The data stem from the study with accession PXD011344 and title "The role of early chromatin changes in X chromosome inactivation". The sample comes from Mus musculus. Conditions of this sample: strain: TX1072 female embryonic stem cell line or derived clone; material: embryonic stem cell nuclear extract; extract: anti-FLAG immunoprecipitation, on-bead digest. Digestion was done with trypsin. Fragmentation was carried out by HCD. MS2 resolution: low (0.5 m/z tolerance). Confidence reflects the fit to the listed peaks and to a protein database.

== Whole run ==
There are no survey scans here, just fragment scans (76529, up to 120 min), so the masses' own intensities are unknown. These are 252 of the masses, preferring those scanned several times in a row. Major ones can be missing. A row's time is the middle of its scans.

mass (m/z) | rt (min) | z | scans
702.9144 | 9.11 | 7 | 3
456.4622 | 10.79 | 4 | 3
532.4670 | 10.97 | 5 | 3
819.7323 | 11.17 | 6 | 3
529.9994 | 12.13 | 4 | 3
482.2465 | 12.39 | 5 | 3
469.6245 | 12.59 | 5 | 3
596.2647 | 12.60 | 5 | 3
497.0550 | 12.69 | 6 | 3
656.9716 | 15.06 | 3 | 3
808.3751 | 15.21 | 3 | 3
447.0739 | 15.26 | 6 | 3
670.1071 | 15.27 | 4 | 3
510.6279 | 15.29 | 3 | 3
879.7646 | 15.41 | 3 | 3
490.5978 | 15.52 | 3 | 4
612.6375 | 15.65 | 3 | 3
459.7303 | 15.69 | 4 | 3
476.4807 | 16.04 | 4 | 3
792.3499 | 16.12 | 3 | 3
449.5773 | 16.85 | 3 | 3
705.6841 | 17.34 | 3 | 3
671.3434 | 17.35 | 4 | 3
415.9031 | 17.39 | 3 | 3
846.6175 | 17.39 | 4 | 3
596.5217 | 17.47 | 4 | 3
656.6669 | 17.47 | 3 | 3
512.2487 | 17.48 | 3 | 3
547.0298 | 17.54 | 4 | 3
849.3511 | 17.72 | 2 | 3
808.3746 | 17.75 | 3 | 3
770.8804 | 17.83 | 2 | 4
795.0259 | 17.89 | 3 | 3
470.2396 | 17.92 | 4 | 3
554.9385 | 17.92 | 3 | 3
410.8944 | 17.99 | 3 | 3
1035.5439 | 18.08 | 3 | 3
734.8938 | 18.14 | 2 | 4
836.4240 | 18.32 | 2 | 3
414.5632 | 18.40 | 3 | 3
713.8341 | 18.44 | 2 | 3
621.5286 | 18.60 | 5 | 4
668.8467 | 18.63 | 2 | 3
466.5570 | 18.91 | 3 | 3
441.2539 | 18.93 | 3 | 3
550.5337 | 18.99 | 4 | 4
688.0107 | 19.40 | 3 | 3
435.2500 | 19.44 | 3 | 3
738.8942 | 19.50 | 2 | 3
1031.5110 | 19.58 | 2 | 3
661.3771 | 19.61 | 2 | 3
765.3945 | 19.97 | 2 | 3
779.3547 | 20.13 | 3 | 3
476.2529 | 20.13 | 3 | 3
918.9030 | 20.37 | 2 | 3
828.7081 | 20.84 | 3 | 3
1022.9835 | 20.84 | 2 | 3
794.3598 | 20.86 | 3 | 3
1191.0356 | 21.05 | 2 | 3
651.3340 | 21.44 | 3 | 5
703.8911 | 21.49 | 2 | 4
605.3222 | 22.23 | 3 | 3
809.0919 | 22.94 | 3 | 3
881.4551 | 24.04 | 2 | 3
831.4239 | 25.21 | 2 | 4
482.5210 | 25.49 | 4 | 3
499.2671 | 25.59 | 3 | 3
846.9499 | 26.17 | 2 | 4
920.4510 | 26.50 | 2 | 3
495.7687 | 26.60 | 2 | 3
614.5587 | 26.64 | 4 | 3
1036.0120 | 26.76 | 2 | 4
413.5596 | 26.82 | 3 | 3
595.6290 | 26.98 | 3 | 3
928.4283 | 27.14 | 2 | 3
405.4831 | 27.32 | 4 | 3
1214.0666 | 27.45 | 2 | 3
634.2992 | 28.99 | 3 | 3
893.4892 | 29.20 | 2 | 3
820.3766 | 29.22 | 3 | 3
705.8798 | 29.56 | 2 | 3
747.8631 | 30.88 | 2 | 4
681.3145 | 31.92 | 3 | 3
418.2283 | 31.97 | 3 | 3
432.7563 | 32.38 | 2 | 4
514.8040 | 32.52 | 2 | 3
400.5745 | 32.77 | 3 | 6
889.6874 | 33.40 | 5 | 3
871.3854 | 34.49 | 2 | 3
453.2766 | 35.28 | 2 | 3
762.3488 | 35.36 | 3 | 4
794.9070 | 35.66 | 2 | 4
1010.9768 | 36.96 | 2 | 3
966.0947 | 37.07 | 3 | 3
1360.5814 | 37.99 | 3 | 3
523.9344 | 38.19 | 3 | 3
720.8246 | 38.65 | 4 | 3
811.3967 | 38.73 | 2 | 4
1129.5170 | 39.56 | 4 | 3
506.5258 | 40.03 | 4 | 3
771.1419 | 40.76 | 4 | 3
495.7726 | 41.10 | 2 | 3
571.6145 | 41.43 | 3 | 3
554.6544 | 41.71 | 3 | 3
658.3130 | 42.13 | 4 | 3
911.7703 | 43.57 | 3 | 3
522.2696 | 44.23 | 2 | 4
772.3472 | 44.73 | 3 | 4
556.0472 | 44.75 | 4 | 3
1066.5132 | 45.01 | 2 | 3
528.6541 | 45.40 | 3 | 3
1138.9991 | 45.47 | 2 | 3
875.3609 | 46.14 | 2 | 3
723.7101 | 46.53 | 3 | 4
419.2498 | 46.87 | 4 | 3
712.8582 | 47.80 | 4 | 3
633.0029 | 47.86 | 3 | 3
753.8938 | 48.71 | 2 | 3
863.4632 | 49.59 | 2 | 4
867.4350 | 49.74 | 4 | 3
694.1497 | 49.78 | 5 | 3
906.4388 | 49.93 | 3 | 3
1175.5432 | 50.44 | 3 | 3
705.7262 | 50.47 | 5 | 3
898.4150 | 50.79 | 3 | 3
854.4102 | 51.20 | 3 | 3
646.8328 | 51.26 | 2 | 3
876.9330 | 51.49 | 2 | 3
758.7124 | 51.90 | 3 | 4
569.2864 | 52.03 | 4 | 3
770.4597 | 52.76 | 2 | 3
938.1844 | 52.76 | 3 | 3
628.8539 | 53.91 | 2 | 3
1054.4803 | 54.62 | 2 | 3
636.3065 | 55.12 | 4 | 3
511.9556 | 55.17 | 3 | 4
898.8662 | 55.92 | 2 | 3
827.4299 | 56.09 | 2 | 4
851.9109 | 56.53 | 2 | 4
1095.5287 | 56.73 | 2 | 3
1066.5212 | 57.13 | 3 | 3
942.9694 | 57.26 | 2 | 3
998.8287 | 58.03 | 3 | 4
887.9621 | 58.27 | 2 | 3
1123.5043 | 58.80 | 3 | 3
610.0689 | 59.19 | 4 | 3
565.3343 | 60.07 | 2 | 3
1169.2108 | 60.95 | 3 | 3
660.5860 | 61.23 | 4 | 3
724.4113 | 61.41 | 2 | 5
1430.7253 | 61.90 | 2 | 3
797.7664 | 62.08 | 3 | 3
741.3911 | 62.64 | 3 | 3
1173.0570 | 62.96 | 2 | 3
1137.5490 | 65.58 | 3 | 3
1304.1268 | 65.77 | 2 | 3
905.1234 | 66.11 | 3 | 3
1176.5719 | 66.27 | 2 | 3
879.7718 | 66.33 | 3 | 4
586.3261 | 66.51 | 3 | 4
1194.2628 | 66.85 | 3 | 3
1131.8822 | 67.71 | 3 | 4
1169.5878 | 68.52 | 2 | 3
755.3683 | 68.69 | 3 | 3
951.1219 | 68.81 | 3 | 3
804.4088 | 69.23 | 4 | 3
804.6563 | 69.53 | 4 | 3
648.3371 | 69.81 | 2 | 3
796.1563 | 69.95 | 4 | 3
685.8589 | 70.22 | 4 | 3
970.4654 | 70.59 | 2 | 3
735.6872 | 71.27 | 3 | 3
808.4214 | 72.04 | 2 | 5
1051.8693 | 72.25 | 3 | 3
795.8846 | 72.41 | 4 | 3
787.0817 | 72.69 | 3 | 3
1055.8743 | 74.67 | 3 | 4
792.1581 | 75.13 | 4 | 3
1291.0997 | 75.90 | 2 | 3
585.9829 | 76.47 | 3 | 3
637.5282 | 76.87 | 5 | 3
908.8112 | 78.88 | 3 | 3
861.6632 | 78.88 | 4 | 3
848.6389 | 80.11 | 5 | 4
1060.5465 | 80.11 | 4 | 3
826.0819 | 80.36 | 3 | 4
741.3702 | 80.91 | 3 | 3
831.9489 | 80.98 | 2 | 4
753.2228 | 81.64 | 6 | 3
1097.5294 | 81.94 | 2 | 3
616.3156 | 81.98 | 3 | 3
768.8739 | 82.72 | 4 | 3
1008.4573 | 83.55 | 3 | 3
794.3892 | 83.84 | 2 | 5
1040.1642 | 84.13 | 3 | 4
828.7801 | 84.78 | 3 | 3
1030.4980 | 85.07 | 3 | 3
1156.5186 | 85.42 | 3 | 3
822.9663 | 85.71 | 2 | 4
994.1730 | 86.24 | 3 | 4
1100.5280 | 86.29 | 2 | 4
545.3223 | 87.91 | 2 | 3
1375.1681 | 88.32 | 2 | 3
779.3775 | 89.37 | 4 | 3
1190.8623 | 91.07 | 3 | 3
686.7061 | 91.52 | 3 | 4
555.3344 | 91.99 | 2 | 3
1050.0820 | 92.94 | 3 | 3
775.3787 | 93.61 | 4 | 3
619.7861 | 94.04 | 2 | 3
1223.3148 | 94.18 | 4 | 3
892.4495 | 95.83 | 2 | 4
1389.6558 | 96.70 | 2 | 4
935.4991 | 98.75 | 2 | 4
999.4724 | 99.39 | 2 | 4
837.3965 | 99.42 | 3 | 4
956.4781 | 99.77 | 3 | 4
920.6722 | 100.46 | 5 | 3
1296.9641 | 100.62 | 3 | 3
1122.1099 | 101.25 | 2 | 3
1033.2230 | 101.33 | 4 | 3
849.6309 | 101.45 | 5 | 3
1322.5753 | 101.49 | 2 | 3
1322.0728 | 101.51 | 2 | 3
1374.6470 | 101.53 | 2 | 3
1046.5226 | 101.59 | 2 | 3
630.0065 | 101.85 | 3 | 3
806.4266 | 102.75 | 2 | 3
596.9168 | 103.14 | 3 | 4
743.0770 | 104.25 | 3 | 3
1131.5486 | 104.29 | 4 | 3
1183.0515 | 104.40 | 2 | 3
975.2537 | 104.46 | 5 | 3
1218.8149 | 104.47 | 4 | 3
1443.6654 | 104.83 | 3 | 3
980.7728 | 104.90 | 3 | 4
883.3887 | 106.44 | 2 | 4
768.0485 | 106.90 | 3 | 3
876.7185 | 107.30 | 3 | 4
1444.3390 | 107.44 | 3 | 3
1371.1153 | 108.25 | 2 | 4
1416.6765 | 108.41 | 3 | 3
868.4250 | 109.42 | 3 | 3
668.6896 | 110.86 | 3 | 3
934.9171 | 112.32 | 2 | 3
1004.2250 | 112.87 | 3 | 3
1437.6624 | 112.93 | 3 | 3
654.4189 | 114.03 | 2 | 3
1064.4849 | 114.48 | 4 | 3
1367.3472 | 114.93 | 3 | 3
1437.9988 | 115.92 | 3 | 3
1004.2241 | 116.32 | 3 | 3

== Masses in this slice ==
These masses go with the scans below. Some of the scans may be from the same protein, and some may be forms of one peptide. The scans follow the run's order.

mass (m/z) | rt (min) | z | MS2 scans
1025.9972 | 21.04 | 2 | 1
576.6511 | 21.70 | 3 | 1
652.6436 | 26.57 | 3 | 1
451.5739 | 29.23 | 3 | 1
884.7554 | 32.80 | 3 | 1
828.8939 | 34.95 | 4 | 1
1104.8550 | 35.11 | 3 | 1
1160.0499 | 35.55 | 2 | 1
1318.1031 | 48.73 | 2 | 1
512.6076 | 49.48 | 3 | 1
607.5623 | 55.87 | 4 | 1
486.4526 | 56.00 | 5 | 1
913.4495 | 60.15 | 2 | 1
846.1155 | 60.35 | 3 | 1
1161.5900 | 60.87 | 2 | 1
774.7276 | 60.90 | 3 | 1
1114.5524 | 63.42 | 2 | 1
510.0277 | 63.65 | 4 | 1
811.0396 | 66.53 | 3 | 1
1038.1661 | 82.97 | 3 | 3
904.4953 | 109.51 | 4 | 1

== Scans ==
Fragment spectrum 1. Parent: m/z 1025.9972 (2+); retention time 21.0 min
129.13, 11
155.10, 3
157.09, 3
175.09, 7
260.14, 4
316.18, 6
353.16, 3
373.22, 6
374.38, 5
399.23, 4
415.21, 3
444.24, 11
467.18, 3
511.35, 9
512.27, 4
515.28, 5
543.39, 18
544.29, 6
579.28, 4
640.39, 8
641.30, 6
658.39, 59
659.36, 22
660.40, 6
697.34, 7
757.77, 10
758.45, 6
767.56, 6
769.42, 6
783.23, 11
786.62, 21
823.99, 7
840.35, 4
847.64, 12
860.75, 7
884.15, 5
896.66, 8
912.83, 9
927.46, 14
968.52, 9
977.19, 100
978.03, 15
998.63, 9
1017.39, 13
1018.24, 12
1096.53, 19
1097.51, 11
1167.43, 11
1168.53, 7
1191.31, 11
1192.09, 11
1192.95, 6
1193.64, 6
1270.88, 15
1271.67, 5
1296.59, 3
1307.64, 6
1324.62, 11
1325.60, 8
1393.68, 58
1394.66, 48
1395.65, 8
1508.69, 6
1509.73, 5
Top candidate: KMLAVDPEAPTEEEHAQR, probability 0.99
Annotation:
157.09 y1-H2O
175.09 y1
260.14 b2
373.22 b3
444.24 b4
511.35 y4
512.27 y4 isotope
515.28 a5
543.39 b5
544.29 b5 isotope
658.39 b6
659.36 b6 isotope
769.42 y6
896.66 y16++
1096.53 y9
1097.51 y9 isotope
1167.43 y10
1168.53 y10 isotope
1296.59 y11
1393.68 y12
1394.66 y12 isotope
1508.69 y13
1509.73 y13 isotope

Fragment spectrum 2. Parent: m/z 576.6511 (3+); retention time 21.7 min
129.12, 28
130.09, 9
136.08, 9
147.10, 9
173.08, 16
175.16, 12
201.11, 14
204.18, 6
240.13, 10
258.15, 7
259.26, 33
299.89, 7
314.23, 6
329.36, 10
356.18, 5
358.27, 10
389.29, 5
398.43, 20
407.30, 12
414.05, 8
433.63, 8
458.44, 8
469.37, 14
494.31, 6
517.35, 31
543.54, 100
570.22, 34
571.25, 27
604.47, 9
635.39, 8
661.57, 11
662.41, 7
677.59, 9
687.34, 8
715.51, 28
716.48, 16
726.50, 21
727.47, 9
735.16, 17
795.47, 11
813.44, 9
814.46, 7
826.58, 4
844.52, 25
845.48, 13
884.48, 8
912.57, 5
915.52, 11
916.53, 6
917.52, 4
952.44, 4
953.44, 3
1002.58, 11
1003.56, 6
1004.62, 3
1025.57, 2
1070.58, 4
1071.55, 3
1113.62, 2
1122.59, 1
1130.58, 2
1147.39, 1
Top candidate: RQALEQSAEGLIREK, probability 0.99
Annotation:
129.12 a1 or y1-H2O
147.10 y1
258.15 y2-H2O
259.26 y2-NH3
356.18 b3
358.27 y6++
398.43 b7-H2O++
407.30 b7++
469.37 b4
687.34 y12++
715.51 y6
716.48 y6 isotope
726.50 b6
727.47 b6 isotope
795.47 b7-H2O
813.44 b7
826.58 y7-H2O
844.52 y7
845.48 y7 isotope
884.48 b8
915.52 y8
916.53 y8 isotope
1002.58 y9
1003.56 y9 isotope
1070.58 b10
1071.55 b10 isotope
1130.58 y10

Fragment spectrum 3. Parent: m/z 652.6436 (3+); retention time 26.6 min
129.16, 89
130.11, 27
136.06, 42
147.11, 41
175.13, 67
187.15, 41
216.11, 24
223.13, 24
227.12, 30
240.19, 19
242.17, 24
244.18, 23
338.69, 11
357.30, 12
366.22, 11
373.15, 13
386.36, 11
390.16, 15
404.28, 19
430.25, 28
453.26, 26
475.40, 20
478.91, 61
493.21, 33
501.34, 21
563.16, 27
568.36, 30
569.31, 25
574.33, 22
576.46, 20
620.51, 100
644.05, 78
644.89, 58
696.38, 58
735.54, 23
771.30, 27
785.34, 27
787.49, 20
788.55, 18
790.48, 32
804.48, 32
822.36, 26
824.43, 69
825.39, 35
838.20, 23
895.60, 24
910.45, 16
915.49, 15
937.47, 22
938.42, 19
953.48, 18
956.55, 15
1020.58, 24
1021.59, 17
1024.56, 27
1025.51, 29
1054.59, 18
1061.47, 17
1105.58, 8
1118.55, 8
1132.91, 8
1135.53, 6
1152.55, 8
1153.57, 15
Top candidate: KSSEMLQQSLQQDYDR, probability 0.99
Annotation:
136.06 imm. Y
175.13 y1
216.11 b2
338.69 b6++
404.28 a4
453.26 y3
501.34 b9-H2O++
568.36 y4
696.38 y5
787.49 b7-NH3
804.48 b7
824.43 y6
825.39 y6 isotope
937.47 y7
1024.56 y8
1135.53 y9-NH3
1152.55 y9

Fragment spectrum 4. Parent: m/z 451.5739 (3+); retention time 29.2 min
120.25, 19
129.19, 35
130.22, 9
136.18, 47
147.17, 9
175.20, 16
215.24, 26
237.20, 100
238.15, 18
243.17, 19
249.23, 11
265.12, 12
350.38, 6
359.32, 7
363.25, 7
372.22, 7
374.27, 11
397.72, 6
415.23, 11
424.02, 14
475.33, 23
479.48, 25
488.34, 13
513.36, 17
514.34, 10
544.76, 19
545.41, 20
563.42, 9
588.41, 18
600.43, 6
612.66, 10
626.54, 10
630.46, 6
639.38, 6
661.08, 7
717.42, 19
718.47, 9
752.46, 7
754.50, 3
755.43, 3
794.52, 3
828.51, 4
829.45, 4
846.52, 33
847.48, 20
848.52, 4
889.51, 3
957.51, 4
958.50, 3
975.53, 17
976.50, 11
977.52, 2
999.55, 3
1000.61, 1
Top candidate: TYLEEELTKAR, probability 0.99
Annotation:
136.18 imm. Y
175.20 y1
237.20 a2
265.12 b2
359.32 y6++
374.27 y3
415.23 y7-NH3++ or y7-H2O++
424.02 y7++
475.33 y4
479.48 y8-H2O++
488.34 y8++
544.76 y9++
588.41 y5
626.54 y10++
717.42 y6
718.47 y6 isotope
828.51 y7-H2O
846.52 y7
847.48 y7 isotope
957.51 y8-H2O
975.53 y8
976.50 y8 isotope

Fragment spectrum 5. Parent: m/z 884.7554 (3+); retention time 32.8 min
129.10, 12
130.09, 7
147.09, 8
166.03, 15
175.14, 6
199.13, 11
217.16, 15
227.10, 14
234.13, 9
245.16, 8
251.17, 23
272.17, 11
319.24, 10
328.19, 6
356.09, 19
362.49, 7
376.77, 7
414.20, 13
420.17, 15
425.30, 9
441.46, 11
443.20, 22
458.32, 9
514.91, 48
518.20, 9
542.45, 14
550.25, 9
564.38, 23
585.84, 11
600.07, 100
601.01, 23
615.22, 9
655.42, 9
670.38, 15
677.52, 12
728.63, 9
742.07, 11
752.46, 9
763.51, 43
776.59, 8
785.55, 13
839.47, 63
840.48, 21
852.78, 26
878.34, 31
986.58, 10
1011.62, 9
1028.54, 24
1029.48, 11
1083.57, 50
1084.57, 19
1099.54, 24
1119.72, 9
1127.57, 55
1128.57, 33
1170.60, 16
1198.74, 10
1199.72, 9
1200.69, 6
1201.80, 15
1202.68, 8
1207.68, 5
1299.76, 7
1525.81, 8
Top candidate: IHYNSHFEVPEESPFPSHAQATK, probability 0.99
Annotation:
129.10 y1-H2O
147.09 y1
251.17 b2
319.24 y3
328.19 y6++
376.77 b6++
414.20 b3
420.17 y8++
514.91 b8++
542.45 y10++ or y15+++
564.38 b9++
585.84 y11++
615.22 b5
655.42 y6
677.52 b11++
742.07 b12++
752.46 b6
763.51 y14++
776.59 b13-H2O++
785.55 b13++
839.47 y8
840.48 y8 isotope
986.58 y9
1028.54 b8
1029.48 b8 isotope
1083.57 y10
1084.57 y10 isotope
1099.54 a9
1127.57 b9
1128.57 b9 isotope
1170.60 y11
1201.80 y21++
1207.68 b10-NH3
1299.76 y12
1525.81 y14

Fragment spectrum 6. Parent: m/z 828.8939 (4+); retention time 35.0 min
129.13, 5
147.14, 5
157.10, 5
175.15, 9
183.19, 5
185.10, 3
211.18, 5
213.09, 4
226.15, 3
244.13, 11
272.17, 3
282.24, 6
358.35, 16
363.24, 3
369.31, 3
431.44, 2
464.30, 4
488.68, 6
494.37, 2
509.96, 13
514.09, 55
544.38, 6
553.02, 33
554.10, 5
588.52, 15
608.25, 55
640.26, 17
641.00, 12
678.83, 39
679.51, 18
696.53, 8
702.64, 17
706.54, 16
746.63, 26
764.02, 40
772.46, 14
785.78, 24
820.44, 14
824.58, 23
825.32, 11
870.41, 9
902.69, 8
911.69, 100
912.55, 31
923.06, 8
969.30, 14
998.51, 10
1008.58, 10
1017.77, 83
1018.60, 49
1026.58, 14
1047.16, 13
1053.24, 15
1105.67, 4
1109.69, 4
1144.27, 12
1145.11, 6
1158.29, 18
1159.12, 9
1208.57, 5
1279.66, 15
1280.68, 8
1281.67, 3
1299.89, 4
Top candidate: SSSPTSHWKPLAPDPSDDEHDPVDSISRPR, probability 0.90
Annotation:
147.14 a2
175.15 y1 or b2
244.13 b3-H2O
272.17 y2
358.35 y6++
514.09 y9++
608.25 y16+++
678.83 y18+++
702.64 y19+++
746.63 b14++
772.46 y21+++
824.58 prec-H2O++++
870.41 b8
911.69 y16++
923.06 y24+++
969.30 y17++
998.51 b9
1017.77 y18++ or b19++
1026.58 y9
1047.16 y28+++ or b29+++
1053.24 y19++
1109.69 y20++
1144.27 b21++
1158.29 y21++
1208.57 b11
1279.66 b12
1280.68 b12 isotope
1299.89 b24++

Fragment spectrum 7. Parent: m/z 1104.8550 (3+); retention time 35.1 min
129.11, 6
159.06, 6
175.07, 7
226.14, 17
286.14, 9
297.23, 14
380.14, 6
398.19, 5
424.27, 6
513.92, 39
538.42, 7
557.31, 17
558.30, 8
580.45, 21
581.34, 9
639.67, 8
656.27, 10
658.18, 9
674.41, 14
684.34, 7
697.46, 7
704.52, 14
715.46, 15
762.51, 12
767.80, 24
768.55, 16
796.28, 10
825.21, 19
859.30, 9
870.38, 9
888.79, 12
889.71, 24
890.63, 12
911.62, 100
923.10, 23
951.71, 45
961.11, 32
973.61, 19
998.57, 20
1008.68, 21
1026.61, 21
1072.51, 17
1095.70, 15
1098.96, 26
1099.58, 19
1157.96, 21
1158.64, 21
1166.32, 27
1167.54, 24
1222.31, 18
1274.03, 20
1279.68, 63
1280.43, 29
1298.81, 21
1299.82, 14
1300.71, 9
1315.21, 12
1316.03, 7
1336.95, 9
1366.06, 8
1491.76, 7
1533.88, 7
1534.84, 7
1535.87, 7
Same neutral mass as scan 6, in a different charge state and at about the same time. The peaks in common include that scan's b8, b9, b12, y9, y9++, y16++, y21++ and y24+++.
Top candidate: SSSPTSHWKPLAPDPSDDEHDPVDSISRPR, probability 0.90
Annotation:
159.06 imm. W
513.92 y9++
656.27 a7
684.34 b7
697.46 y6-H2O
704.52 y12++
715.46 y6
870.38 b8
911.62 y16++
923.10 y24+++
951.71 y25+++
998.57 b9
1026.61 y9
1095.70 b10
1098.96 prec-H2O+++
1157.96 y21++
1222.31 y22++
1279.68 b12
1315.21 y23++
1491.76 b14

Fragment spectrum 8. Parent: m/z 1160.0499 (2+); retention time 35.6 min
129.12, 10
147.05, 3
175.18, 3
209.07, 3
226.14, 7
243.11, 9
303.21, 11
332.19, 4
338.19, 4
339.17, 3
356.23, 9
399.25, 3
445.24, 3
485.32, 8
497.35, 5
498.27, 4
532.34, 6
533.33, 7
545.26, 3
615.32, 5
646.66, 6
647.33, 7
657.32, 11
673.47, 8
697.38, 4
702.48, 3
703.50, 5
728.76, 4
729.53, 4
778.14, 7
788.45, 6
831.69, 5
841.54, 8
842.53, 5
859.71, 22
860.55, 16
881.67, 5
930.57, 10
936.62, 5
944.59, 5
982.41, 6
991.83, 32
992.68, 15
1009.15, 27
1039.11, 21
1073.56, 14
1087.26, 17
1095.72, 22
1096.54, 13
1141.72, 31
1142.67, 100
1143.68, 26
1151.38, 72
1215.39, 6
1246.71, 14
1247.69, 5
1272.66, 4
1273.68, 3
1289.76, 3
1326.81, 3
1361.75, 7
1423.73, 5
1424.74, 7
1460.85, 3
Top candidate: NKLEGDSDVDSELEDRVDGVK, probability 0.99
Annotation:
129.12 y1-H2O
147.05 y1
226.14 b2-NH3
243.11 b2
303.21 y3
338.19 b3-H2O
356.23 b3
485.32 b4
657.32 b6
673.47 y6
788.45 y7
841.54 b8-H2O
930.57 a9
982.41 y18++
1009.15 b18++
1039.11 y19++
1073.56 b10
1087.26 b20++
1142.67 y10-NH3 or b11-H2O
1151.38 prec-H2O++
1246.71 y11
1247.69 y11 isotope
1272.66 b12-NH3
1273.68 b12-NH3 isotope
1361.75 y12
1460.85 y13

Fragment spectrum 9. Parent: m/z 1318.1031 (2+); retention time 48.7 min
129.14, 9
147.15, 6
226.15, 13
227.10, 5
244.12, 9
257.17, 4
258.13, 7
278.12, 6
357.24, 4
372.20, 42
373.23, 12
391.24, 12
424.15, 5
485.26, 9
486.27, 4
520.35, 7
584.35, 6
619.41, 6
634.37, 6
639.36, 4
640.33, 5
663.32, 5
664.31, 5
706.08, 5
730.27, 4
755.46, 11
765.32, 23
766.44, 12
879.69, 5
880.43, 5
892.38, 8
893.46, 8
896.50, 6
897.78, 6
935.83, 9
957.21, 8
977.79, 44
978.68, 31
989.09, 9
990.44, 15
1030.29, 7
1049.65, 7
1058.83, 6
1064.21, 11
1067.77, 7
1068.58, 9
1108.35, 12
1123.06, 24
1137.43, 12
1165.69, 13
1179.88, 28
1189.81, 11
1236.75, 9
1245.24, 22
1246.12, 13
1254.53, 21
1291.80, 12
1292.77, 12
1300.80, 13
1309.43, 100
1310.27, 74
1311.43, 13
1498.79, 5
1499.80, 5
Top candidate: EKNEIQNRLEEDQEDMNELMK, probability 0.98
Annotation:
129.14 y1-H2O
147.15 y1
258.13 b2
278.12 y2
372.20 b3
391.24 y3
520.35 y4
634.37 y5
765.32 y6
766.44 y6 isotope
880.43 y7
935.83 b15++
1123.06 b18++
1137.43 y9
1189.81 y19++
1254.53 b10
1309.43 prec-H2O++
1498.79 b12
1499.80 b12 isotope

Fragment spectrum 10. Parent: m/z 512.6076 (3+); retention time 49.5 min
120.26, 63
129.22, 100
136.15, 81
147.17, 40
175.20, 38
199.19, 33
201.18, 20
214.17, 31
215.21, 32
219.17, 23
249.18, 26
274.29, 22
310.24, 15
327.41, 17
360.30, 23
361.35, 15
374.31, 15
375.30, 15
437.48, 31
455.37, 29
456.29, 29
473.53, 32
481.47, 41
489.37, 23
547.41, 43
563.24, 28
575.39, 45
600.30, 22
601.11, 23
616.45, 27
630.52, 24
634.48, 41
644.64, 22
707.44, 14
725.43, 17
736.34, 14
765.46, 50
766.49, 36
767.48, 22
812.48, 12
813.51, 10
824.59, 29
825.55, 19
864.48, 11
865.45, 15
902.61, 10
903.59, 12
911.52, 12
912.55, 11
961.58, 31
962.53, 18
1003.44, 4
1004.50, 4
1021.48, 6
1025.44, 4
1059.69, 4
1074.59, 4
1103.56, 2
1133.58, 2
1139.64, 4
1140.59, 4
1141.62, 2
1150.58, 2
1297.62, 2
Top candidate: TM(+15.99)VNLPVMSPFRK, probability 0.99
Annotation:
120.26 imm. F
129.22 y1-H2O
147.17 y1
249.18 b2
274.29 y4++
374.31 y6-H2O++
481.47 y8++
547.41 y4
575.39 b5
616.45 y5-H2O
634.48 y5
644.64 y11++
765.46 y6
864.48 y7
902.61 b8
961.58 y8
962.53 y8 isotope
1074.59 y9

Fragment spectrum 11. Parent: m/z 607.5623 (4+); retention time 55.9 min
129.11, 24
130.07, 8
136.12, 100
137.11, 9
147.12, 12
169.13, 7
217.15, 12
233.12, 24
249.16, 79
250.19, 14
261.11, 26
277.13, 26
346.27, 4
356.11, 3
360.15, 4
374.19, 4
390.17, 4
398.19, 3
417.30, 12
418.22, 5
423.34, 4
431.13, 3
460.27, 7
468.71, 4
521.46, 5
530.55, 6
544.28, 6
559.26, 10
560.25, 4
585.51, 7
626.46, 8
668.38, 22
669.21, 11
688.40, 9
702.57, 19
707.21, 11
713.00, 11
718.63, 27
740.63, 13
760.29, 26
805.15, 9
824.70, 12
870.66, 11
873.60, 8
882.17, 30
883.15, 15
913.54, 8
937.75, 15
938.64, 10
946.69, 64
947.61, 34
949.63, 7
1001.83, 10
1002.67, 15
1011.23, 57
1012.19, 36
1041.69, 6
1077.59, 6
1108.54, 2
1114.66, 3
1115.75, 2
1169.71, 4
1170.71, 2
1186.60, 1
Top candidate: KAMEVEMEDLHLQIDDIAKAK, probability 0.90
Annotation:
129.11 y1-H2O
147.12 y1
346.27 y3
417.30 y4
460.27 b4
530.55 y5
559.26 b5
560.25 b5 isotope
626.46 y11++
688.40 b6
740.63 y13++
760.29 y7
805.15 y14++
870.66 y15++
873.60 y8
949.63 b16++
1041.69 b18++

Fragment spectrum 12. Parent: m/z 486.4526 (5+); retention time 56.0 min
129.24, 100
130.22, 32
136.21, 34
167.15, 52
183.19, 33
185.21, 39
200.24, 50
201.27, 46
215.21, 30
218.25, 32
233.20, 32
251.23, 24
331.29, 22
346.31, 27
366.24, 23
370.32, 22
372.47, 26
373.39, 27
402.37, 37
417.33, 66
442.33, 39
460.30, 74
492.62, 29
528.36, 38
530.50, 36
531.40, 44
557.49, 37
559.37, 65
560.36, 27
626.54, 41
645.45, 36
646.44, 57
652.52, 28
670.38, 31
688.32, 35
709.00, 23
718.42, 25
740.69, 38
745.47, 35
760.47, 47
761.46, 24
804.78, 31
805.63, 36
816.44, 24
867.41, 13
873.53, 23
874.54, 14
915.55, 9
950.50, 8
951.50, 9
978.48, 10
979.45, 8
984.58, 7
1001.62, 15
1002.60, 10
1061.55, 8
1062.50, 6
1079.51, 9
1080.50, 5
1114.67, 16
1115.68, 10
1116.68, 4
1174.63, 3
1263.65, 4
Top candidate: KAMEVEMEDLHLQIDDIAKAK via the M+1 peak, probability 0.99
Annotation:
129.24 y1-H2O
183.19 b2-NH3
200.24 b2
218.25 y2
331.29 b3
346.31 y3
372.47 y10+++
417.33 y4
460.30 b4
530.50 y5
559.37 b5
560.36 b5 isotope
626.54 y11++
645.45 y6
670.38 b6-H2O
688.32 b6
740.69 y13++
760.47 y7
761.46 y7 isotope
804.78 y14++
873.53 y8
874.54 y8 isotope
1001.62 y9
1002.60 y9 isotope
1114.67 y10 or y19++

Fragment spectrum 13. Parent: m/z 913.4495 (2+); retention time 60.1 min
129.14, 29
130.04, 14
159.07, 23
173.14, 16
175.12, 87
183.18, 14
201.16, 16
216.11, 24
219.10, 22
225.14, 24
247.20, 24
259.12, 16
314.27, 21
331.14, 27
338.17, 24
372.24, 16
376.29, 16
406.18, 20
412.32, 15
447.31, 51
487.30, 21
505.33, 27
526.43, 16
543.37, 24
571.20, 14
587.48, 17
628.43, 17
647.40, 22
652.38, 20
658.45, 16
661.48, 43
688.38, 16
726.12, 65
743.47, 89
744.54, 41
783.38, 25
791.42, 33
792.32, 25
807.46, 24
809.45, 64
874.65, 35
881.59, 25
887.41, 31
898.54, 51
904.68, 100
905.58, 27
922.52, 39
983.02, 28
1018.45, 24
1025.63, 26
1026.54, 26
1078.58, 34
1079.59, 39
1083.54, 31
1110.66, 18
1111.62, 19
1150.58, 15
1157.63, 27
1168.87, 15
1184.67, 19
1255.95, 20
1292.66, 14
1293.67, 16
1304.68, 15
Top candidate: VFEEFMQGDAEVLRR, probability 0.99
Annotation:
175.12 y1
219.10 a2
247.20 b2
314.27 y2-NH3
331.14 y2
376.29 b3
487.30 b4-H2O
505.33 b4
526.43 y4-NH3
543.37 y4
652.38 b5
661.48 y11++
726.12 y12++
743.47 y6
744.54 y6 isotope
783.38 b6
904.68 prec-H2O++
1025.63 y9-H2O
1083.54 b9
1157.63 y10-NH3
1304.68 y11-NH3

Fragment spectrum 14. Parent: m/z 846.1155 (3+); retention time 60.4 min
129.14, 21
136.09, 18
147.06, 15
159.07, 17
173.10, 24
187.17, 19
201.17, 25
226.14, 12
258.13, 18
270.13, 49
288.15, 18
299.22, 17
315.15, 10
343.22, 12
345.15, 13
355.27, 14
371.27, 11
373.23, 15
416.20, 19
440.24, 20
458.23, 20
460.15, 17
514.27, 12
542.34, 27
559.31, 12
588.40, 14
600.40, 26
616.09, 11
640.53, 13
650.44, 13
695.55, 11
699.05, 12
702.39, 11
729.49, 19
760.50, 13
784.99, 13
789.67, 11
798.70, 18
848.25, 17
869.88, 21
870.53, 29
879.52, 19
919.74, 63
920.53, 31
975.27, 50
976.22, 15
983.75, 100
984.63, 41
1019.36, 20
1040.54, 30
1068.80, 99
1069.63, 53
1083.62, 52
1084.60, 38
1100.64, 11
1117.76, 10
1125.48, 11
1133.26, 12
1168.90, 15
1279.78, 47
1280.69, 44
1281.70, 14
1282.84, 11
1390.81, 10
Top candidate: LSSIGIQVDCIQPVPKEEPSPATK, probability 0.98
Annotation:
129.14 y1-H2O
147.06 y1
173.10 a2
201.17 b2
270.13 b3-H2O
288.15 b3
416.20 y4
440.24 b5-H2O
458.23 b5
542.34 y10++ or y15+++
600.40 y6
640.53 y12++
695.55 y13-H2O++
729.49 y7
869.88 y16++
919.74 y17++
983.75 y18++
1040.54 y19++
1068.80 y20++
1083.62 y10
1084.60 y10 isotope
1100.64 b21-H2O++
1125.48 y21++
1168.90 y22++
1279.78 y12
1280.69 y12 isotope
1390.81 y13-NH3

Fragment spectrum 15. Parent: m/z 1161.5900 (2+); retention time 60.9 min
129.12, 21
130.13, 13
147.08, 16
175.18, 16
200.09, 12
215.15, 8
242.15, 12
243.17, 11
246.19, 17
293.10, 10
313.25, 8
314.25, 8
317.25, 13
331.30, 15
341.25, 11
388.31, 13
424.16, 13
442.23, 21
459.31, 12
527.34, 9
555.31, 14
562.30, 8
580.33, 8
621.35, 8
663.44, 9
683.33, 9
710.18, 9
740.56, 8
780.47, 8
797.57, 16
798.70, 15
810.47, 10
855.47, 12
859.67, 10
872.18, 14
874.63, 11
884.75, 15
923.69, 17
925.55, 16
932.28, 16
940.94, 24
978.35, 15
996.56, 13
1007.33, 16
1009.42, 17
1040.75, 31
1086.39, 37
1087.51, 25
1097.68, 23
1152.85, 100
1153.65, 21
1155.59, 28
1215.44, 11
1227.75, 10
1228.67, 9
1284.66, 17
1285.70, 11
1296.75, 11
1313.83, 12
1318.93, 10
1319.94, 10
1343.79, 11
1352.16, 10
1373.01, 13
Top candidate: EIAQLKNQLEESEFTCAAAVK, probability 0.99
Annotation:
129.12 y1-H2O
147.08 y1
215.15 a2
243.17 b2
246.19 y2
314.25 b3
317.25 y3
388.31 y4
424.16 b4-H2O
442.23 b4
459.31 y5
527.34 a5
555.31 b5
562.30 y6
663.44 y7
683.33 b6
780.47 b7-NH3
797.57 b7
810.47 y8
925.55 b8
1040.75 y19++
1152.85 prec-H2O++
1155.59 y11
1284.66 y12
1285.70 y12 isotope
1296.75 b11

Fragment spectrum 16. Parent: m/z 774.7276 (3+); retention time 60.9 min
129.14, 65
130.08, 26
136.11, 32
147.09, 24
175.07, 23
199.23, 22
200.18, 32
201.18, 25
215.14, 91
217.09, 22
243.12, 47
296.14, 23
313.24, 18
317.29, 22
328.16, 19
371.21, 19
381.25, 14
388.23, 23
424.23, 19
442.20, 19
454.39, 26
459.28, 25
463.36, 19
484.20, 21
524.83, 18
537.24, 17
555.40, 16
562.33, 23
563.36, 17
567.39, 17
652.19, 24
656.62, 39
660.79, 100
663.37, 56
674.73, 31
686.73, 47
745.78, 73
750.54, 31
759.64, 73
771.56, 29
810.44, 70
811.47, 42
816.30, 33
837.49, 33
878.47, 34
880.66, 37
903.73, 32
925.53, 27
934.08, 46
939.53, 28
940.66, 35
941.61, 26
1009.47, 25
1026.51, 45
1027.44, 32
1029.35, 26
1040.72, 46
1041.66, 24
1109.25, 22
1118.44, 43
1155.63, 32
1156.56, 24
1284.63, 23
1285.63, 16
The same neutral mass as scan 15, in a different charge state and at about the same time. Shared peaks include that scan's y4, y5, y6, y7, y8, y11, y12 and y19++.
Top candidate: EIAQLKNQLEESEFTCAAAVK, probability 0.99
Annotation:
129.14 y1-H2O
147.09 y1
215.14 a2
243.12 b2
296.14 b3-H2O
317.29 y3
371.21 y4-NH3
388.23 y4
424.23 b4-H2O
442.20 b4
459.28 y5
463.36 b8++
537.24 b5-H2O
555.40 b5
562.33 y6
663.37 y7
810.44 y8
811.47 y8 isotope
925.53 b8
939.53 y9
1009.47 y10-NH3
1026.51 y10
1027.44 y10 isotope
1040.72 y19++
1155.63 y11
1156.56 y11 isotope
1284.63 y12
1285.63 y12 isotope

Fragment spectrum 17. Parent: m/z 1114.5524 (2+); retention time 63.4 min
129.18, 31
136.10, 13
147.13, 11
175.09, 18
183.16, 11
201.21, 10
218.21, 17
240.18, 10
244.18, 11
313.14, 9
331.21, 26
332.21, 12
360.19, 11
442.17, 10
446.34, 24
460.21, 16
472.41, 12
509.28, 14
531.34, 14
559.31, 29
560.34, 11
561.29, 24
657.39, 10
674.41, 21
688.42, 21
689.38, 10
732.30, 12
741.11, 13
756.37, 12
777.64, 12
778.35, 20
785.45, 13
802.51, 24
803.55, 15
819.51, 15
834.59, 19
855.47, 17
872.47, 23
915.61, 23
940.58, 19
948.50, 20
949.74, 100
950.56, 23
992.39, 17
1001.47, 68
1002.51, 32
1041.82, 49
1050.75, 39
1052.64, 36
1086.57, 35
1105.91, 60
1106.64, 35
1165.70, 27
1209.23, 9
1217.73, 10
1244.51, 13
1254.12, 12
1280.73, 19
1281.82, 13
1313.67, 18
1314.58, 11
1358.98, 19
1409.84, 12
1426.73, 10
Against scan 11, this peptide measures about 199.13 Da lighter. Shared peaks include scan 11's b4, b5, b6 and y1. Shifted by that mass: that scan's y4 to 218.21 (y2 here), y7 to 561.29 (y5 here), y8 to 674.41 (y6 here).
Top candidate: KAMEVEMEDLHLQIDDIAK, probability 0.99
Annotation:
129.18 y1-H2O
147.13 y1
183.16 b2-NH3
201.21 y2-NH3
218.21 y2
313.14 b3-H2O
331.21 b3 or y3
442.17 b4-H2O
446.34 y4
460.21 b4
531.34 a5
559.31 b5
560.34 b5 isotope
561.29 y5
657.39 y6-NH3 or b11++
674.41 y6
688.42 b6
689.38 b6 isotope
785.45 y7-NH3
802.51 y7
803.55 y7 isotope
819.51 b7
834.59 b14++
915.61 y8
948.50 b8
949.74 y16++ or b16++
1041.82 b18++ or y18-H2O++
1050.75 y18++
1052.64 y9
1105.91 prec-H2O++
1165.70 y10
1280.73 y11
1281.82 y11 isotope
1313.67 b11
1314.58 b11 isotope
1409.84 y12
1426.73 b12

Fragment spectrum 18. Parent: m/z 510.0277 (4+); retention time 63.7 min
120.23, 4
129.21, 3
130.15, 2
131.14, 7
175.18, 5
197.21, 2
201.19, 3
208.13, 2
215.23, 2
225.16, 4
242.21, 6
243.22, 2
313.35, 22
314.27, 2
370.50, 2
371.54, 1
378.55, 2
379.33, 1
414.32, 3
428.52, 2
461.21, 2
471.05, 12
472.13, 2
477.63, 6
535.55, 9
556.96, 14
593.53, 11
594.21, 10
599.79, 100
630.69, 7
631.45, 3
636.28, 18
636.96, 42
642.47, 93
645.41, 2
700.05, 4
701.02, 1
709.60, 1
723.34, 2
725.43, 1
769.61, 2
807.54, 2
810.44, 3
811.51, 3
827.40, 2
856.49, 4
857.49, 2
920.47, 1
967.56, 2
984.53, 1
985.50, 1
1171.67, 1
Top candidate: LQQIRDTLEISDFFRR, probability 0.99
Annotation:
120.23 imm. F
175.18 y1
225.16 b2-NH3
242.21 b2
313.35 y4++ or y2-H2O
414.32 y6++
471.05 y7++
535.55 y8++
556.96 y13+++
593.53 y14-H2O+++
599.79 y14+++
636.28 y15-H2O+++
642.47 y10++
700.05 y11++
810.44 y6-NH3
827.40 y6

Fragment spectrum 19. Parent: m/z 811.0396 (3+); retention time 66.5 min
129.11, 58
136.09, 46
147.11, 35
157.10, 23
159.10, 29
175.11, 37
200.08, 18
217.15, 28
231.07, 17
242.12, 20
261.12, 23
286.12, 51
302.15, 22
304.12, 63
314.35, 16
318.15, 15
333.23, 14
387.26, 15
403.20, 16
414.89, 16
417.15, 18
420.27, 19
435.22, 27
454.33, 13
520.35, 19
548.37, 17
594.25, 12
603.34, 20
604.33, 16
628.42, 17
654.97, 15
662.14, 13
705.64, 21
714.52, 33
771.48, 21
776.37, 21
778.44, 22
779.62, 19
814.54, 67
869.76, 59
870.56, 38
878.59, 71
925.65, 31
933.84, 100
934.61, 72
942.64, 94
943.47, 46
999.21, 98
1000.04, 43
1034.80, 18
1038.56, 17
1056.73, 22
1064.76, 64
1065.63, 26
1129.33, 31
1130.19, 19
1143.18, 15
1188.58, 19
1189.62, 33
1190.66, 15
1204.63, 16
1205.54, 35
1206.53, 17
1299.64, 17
Top candidate: SSEMLQQSLQQDYDRAMSWK, probability 0.99
Annotation:
129.11 y1-H2O
136.09 imm. Y
147.11 y1
157.10 b2-H2O
159.10 imm. W
175.11 b2
286.12 b3-H2O
304.12 b3
333.23 y2
417.15 b4-H2O
420.27 y3
435.22 b4
548.37 b5
714.52 y11++
778.44 y6
814.54 y13++
878.59 y14++
942.64 y15++
999.21 y16++
1038.56 y8-H2O
1056.73 y8
1064.76 y17++
1129.33 y18++
1143.18 b19++
1299.64 y10

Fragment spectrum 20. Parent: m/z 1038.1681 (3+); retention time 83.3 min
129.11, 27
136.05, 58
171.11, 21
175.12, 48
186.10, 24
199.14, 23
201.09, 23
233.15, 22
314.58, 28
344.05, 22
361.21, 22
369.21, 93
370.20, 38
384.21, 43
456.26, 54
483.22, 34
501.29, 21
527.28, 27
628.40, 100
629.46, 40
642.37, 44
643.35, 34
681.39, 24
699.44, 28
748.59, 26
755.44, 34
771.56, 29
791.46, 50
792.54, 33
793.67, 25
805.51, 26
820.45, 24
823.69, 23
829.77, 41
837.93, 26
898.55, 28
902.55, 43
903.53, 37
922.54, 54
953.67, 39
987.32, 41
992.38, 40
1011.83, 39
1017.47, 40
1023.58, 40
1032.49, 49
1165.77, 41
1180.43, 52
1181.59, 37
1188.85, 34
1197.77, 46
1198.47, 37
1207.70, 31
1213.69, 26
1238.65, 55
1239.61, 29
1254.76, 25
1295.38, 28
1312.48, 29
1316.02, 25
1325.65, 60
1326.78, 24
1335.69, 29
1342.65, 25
Top candidate: VVANVSEPETQYSVLNSN(+0.98)DYFIDASPPR, probability 0.65; VVANVSEPETQYSVLNSNDYFIDASPPR via the M+1 peak, probability 0.20; VVANVSEPETQYSVLN(+0.98)SNDYFIDASPPR, probability 0.10
Annotation for the first candidate:
136.05 imm. Y
171.11 a2
175.12 y1
199.14 b2
369.21 y3
384.21 b4
456.26 y4
483.22 b5
527.28 y5
642.37 y6
681.39 b7-H2O
699.44 b7
755.44 y7
805.51 y14++
898.55 y16++
902.55 y8
1032.49 prec-H2O+++
1180.43 y10
1181.59 y10 isotope
1207.70 y21++
1316.02 y23++

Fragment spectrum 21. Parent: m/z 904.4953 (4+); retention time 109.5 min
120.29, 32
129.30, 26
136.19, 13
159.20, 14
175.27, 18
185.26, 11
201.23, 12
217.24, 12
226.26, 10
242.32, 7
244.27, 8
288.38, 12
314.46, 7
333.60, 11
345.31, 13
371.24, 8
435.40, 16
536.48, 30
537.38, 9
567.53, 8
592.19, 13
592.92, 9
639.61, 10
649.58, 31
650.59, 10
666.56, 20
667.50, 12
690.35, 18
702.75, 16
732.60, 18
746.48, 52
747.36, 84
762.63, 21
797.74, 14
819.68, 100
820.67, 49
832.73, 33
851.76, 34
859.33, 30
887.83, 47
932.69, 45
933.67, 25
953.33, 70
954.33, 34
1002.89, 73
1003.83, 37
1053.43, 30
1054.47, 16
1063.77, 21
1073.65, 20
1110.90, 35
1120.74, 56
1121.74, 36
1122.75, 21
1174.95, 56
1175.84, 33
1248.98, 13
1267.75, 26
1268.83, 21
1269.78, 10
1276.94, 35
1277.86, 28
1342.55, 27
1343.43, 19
Top candidate: KGIQVLPDGRVTNIPQGMVTDQFGMIGLLTFIR, probability 0.99
Annotation:
120.29 imm. F
175.27 y1
288.38 y2
435.40 y3
536.48 y4
537.38 y4 isotope
592.19 b17+++
639.61 b6
649.58 y5
650.59 y5 isotope
690.35 b13++
702.75 b20+++
746.48 b14++
762.63 y6
819.68 y7
820.67 y7 isotope
832.73 b23+++
851.76 b8 or b24+++
859.33 b16++
887.83 b17++
932.69 y8
933.67 y8 isotope
953.33 b18++
1002.89 b19++
1053.43 b20++
1063.77 y9
1110.90 b21++
1120.74 y10
1121.74 y10 isotope
1174.95 b22++
1276.94 b24++
1342.55 b25++

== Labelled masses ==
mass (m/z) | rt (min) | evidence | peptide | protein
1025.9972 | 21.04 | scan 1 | KMLAVDPEAPTEEEHAQR | Itpka
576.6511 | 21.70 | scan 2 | RQALEQSAEGLIREK | Knop1
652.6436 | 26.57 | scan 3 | KSSEMLQQSLQQDYDR | Knop1
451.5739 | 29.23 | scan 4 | TYLEEELTKAR | Itpka
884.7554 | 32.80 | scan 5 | IHYNSHFEVPEESPFPSHAQATK | Dlgap4
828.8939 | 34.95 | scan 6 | SSSPTSHWKPLAPDPSDDEHDPVDSISRPR | Myo18a
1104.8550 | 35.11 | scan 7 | SSSPTSHWKPLAPDPSDDEHDPVDSISRPR | Myo18a
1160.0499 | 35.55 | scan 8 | NKLEGDSDVDSELEDRVDGVK | Myo18a
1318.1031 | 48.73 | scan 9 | EKNEIQNRLEEDQEDMNELMK | Myo18a
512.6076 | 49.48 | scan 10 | TM(+15.99)VNLPVMSPFRK | Itpka
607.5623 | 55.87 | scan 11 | KAMEVEMEDLHLQIDDIAKAK | Myo18a
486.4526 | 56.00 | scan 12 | KAMEVEMEDLHLQIDDIAKAK via the M+1 peak | Myo18a
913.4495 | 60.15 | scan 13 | VFEEFMQGDAEVLRR | Itpka
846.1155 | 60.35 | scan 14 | LSSIGIQVDCIQPVPKEEPSPATK | Dlgap4
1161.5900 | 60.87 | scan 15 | EIAQLKNQLEESEFTCAAAVK | Myo18a
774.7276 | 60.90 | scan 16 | EIAQLKNQLEESEFTCAAAVK | Myo18a
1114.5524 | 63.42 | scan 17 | KAMEVEMEDLHLQIDDIAK | Myo18a
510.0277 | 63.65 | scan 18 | LQQIRDTLEISDFFRR | Itpka
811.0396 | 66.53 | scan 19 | SSEMLQQSLQQDYDRAMSWK | Knop1
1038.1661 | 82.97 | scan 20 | VVANVSEPETQYSVLNSN(+0.98)DYFIDASPPR (modification uncertain) | Knop1
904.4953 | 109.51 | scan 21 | KGIQVLPDGRVTNIPQGMVTDQFGMIGLLTFIR | Cnot2

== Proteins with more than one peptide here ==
- Scans 1, 4, 10, 13 and 18: 5 peptides of Inositol-trisphosphate 3-kinase A (Itpka, Q8R071). These scans cover residues 170-182, 267-277, 289-306, 356-370 and 375-390 of its 459 residues.
- Scans 2, 3, 19 and 20: 4 peptides of Lysine-rich nucleolar protein 1 (Knop1, Q9Z2Q2). These scans cover residues 27-54, 107-121 and 427-447 of its 478 residues.
- Scans 5 and 14: 2 peptides of Disks large-associated protein 4 (Dlgap4, B1AZP2). These scans cover residues 74-96 and 664-687 of its 992 residues.
- Scans 6, 7, 8, 9, 11, 12, 15, 16 and 17: 6 peptides of Unconventional myosin-XVIIIa (Myo18a, Q9JMH9). These scans cover residues 1680-1700, 1703-1723, 1736-1756, 1960-1980 and 2001-2030 of its 2050 residues.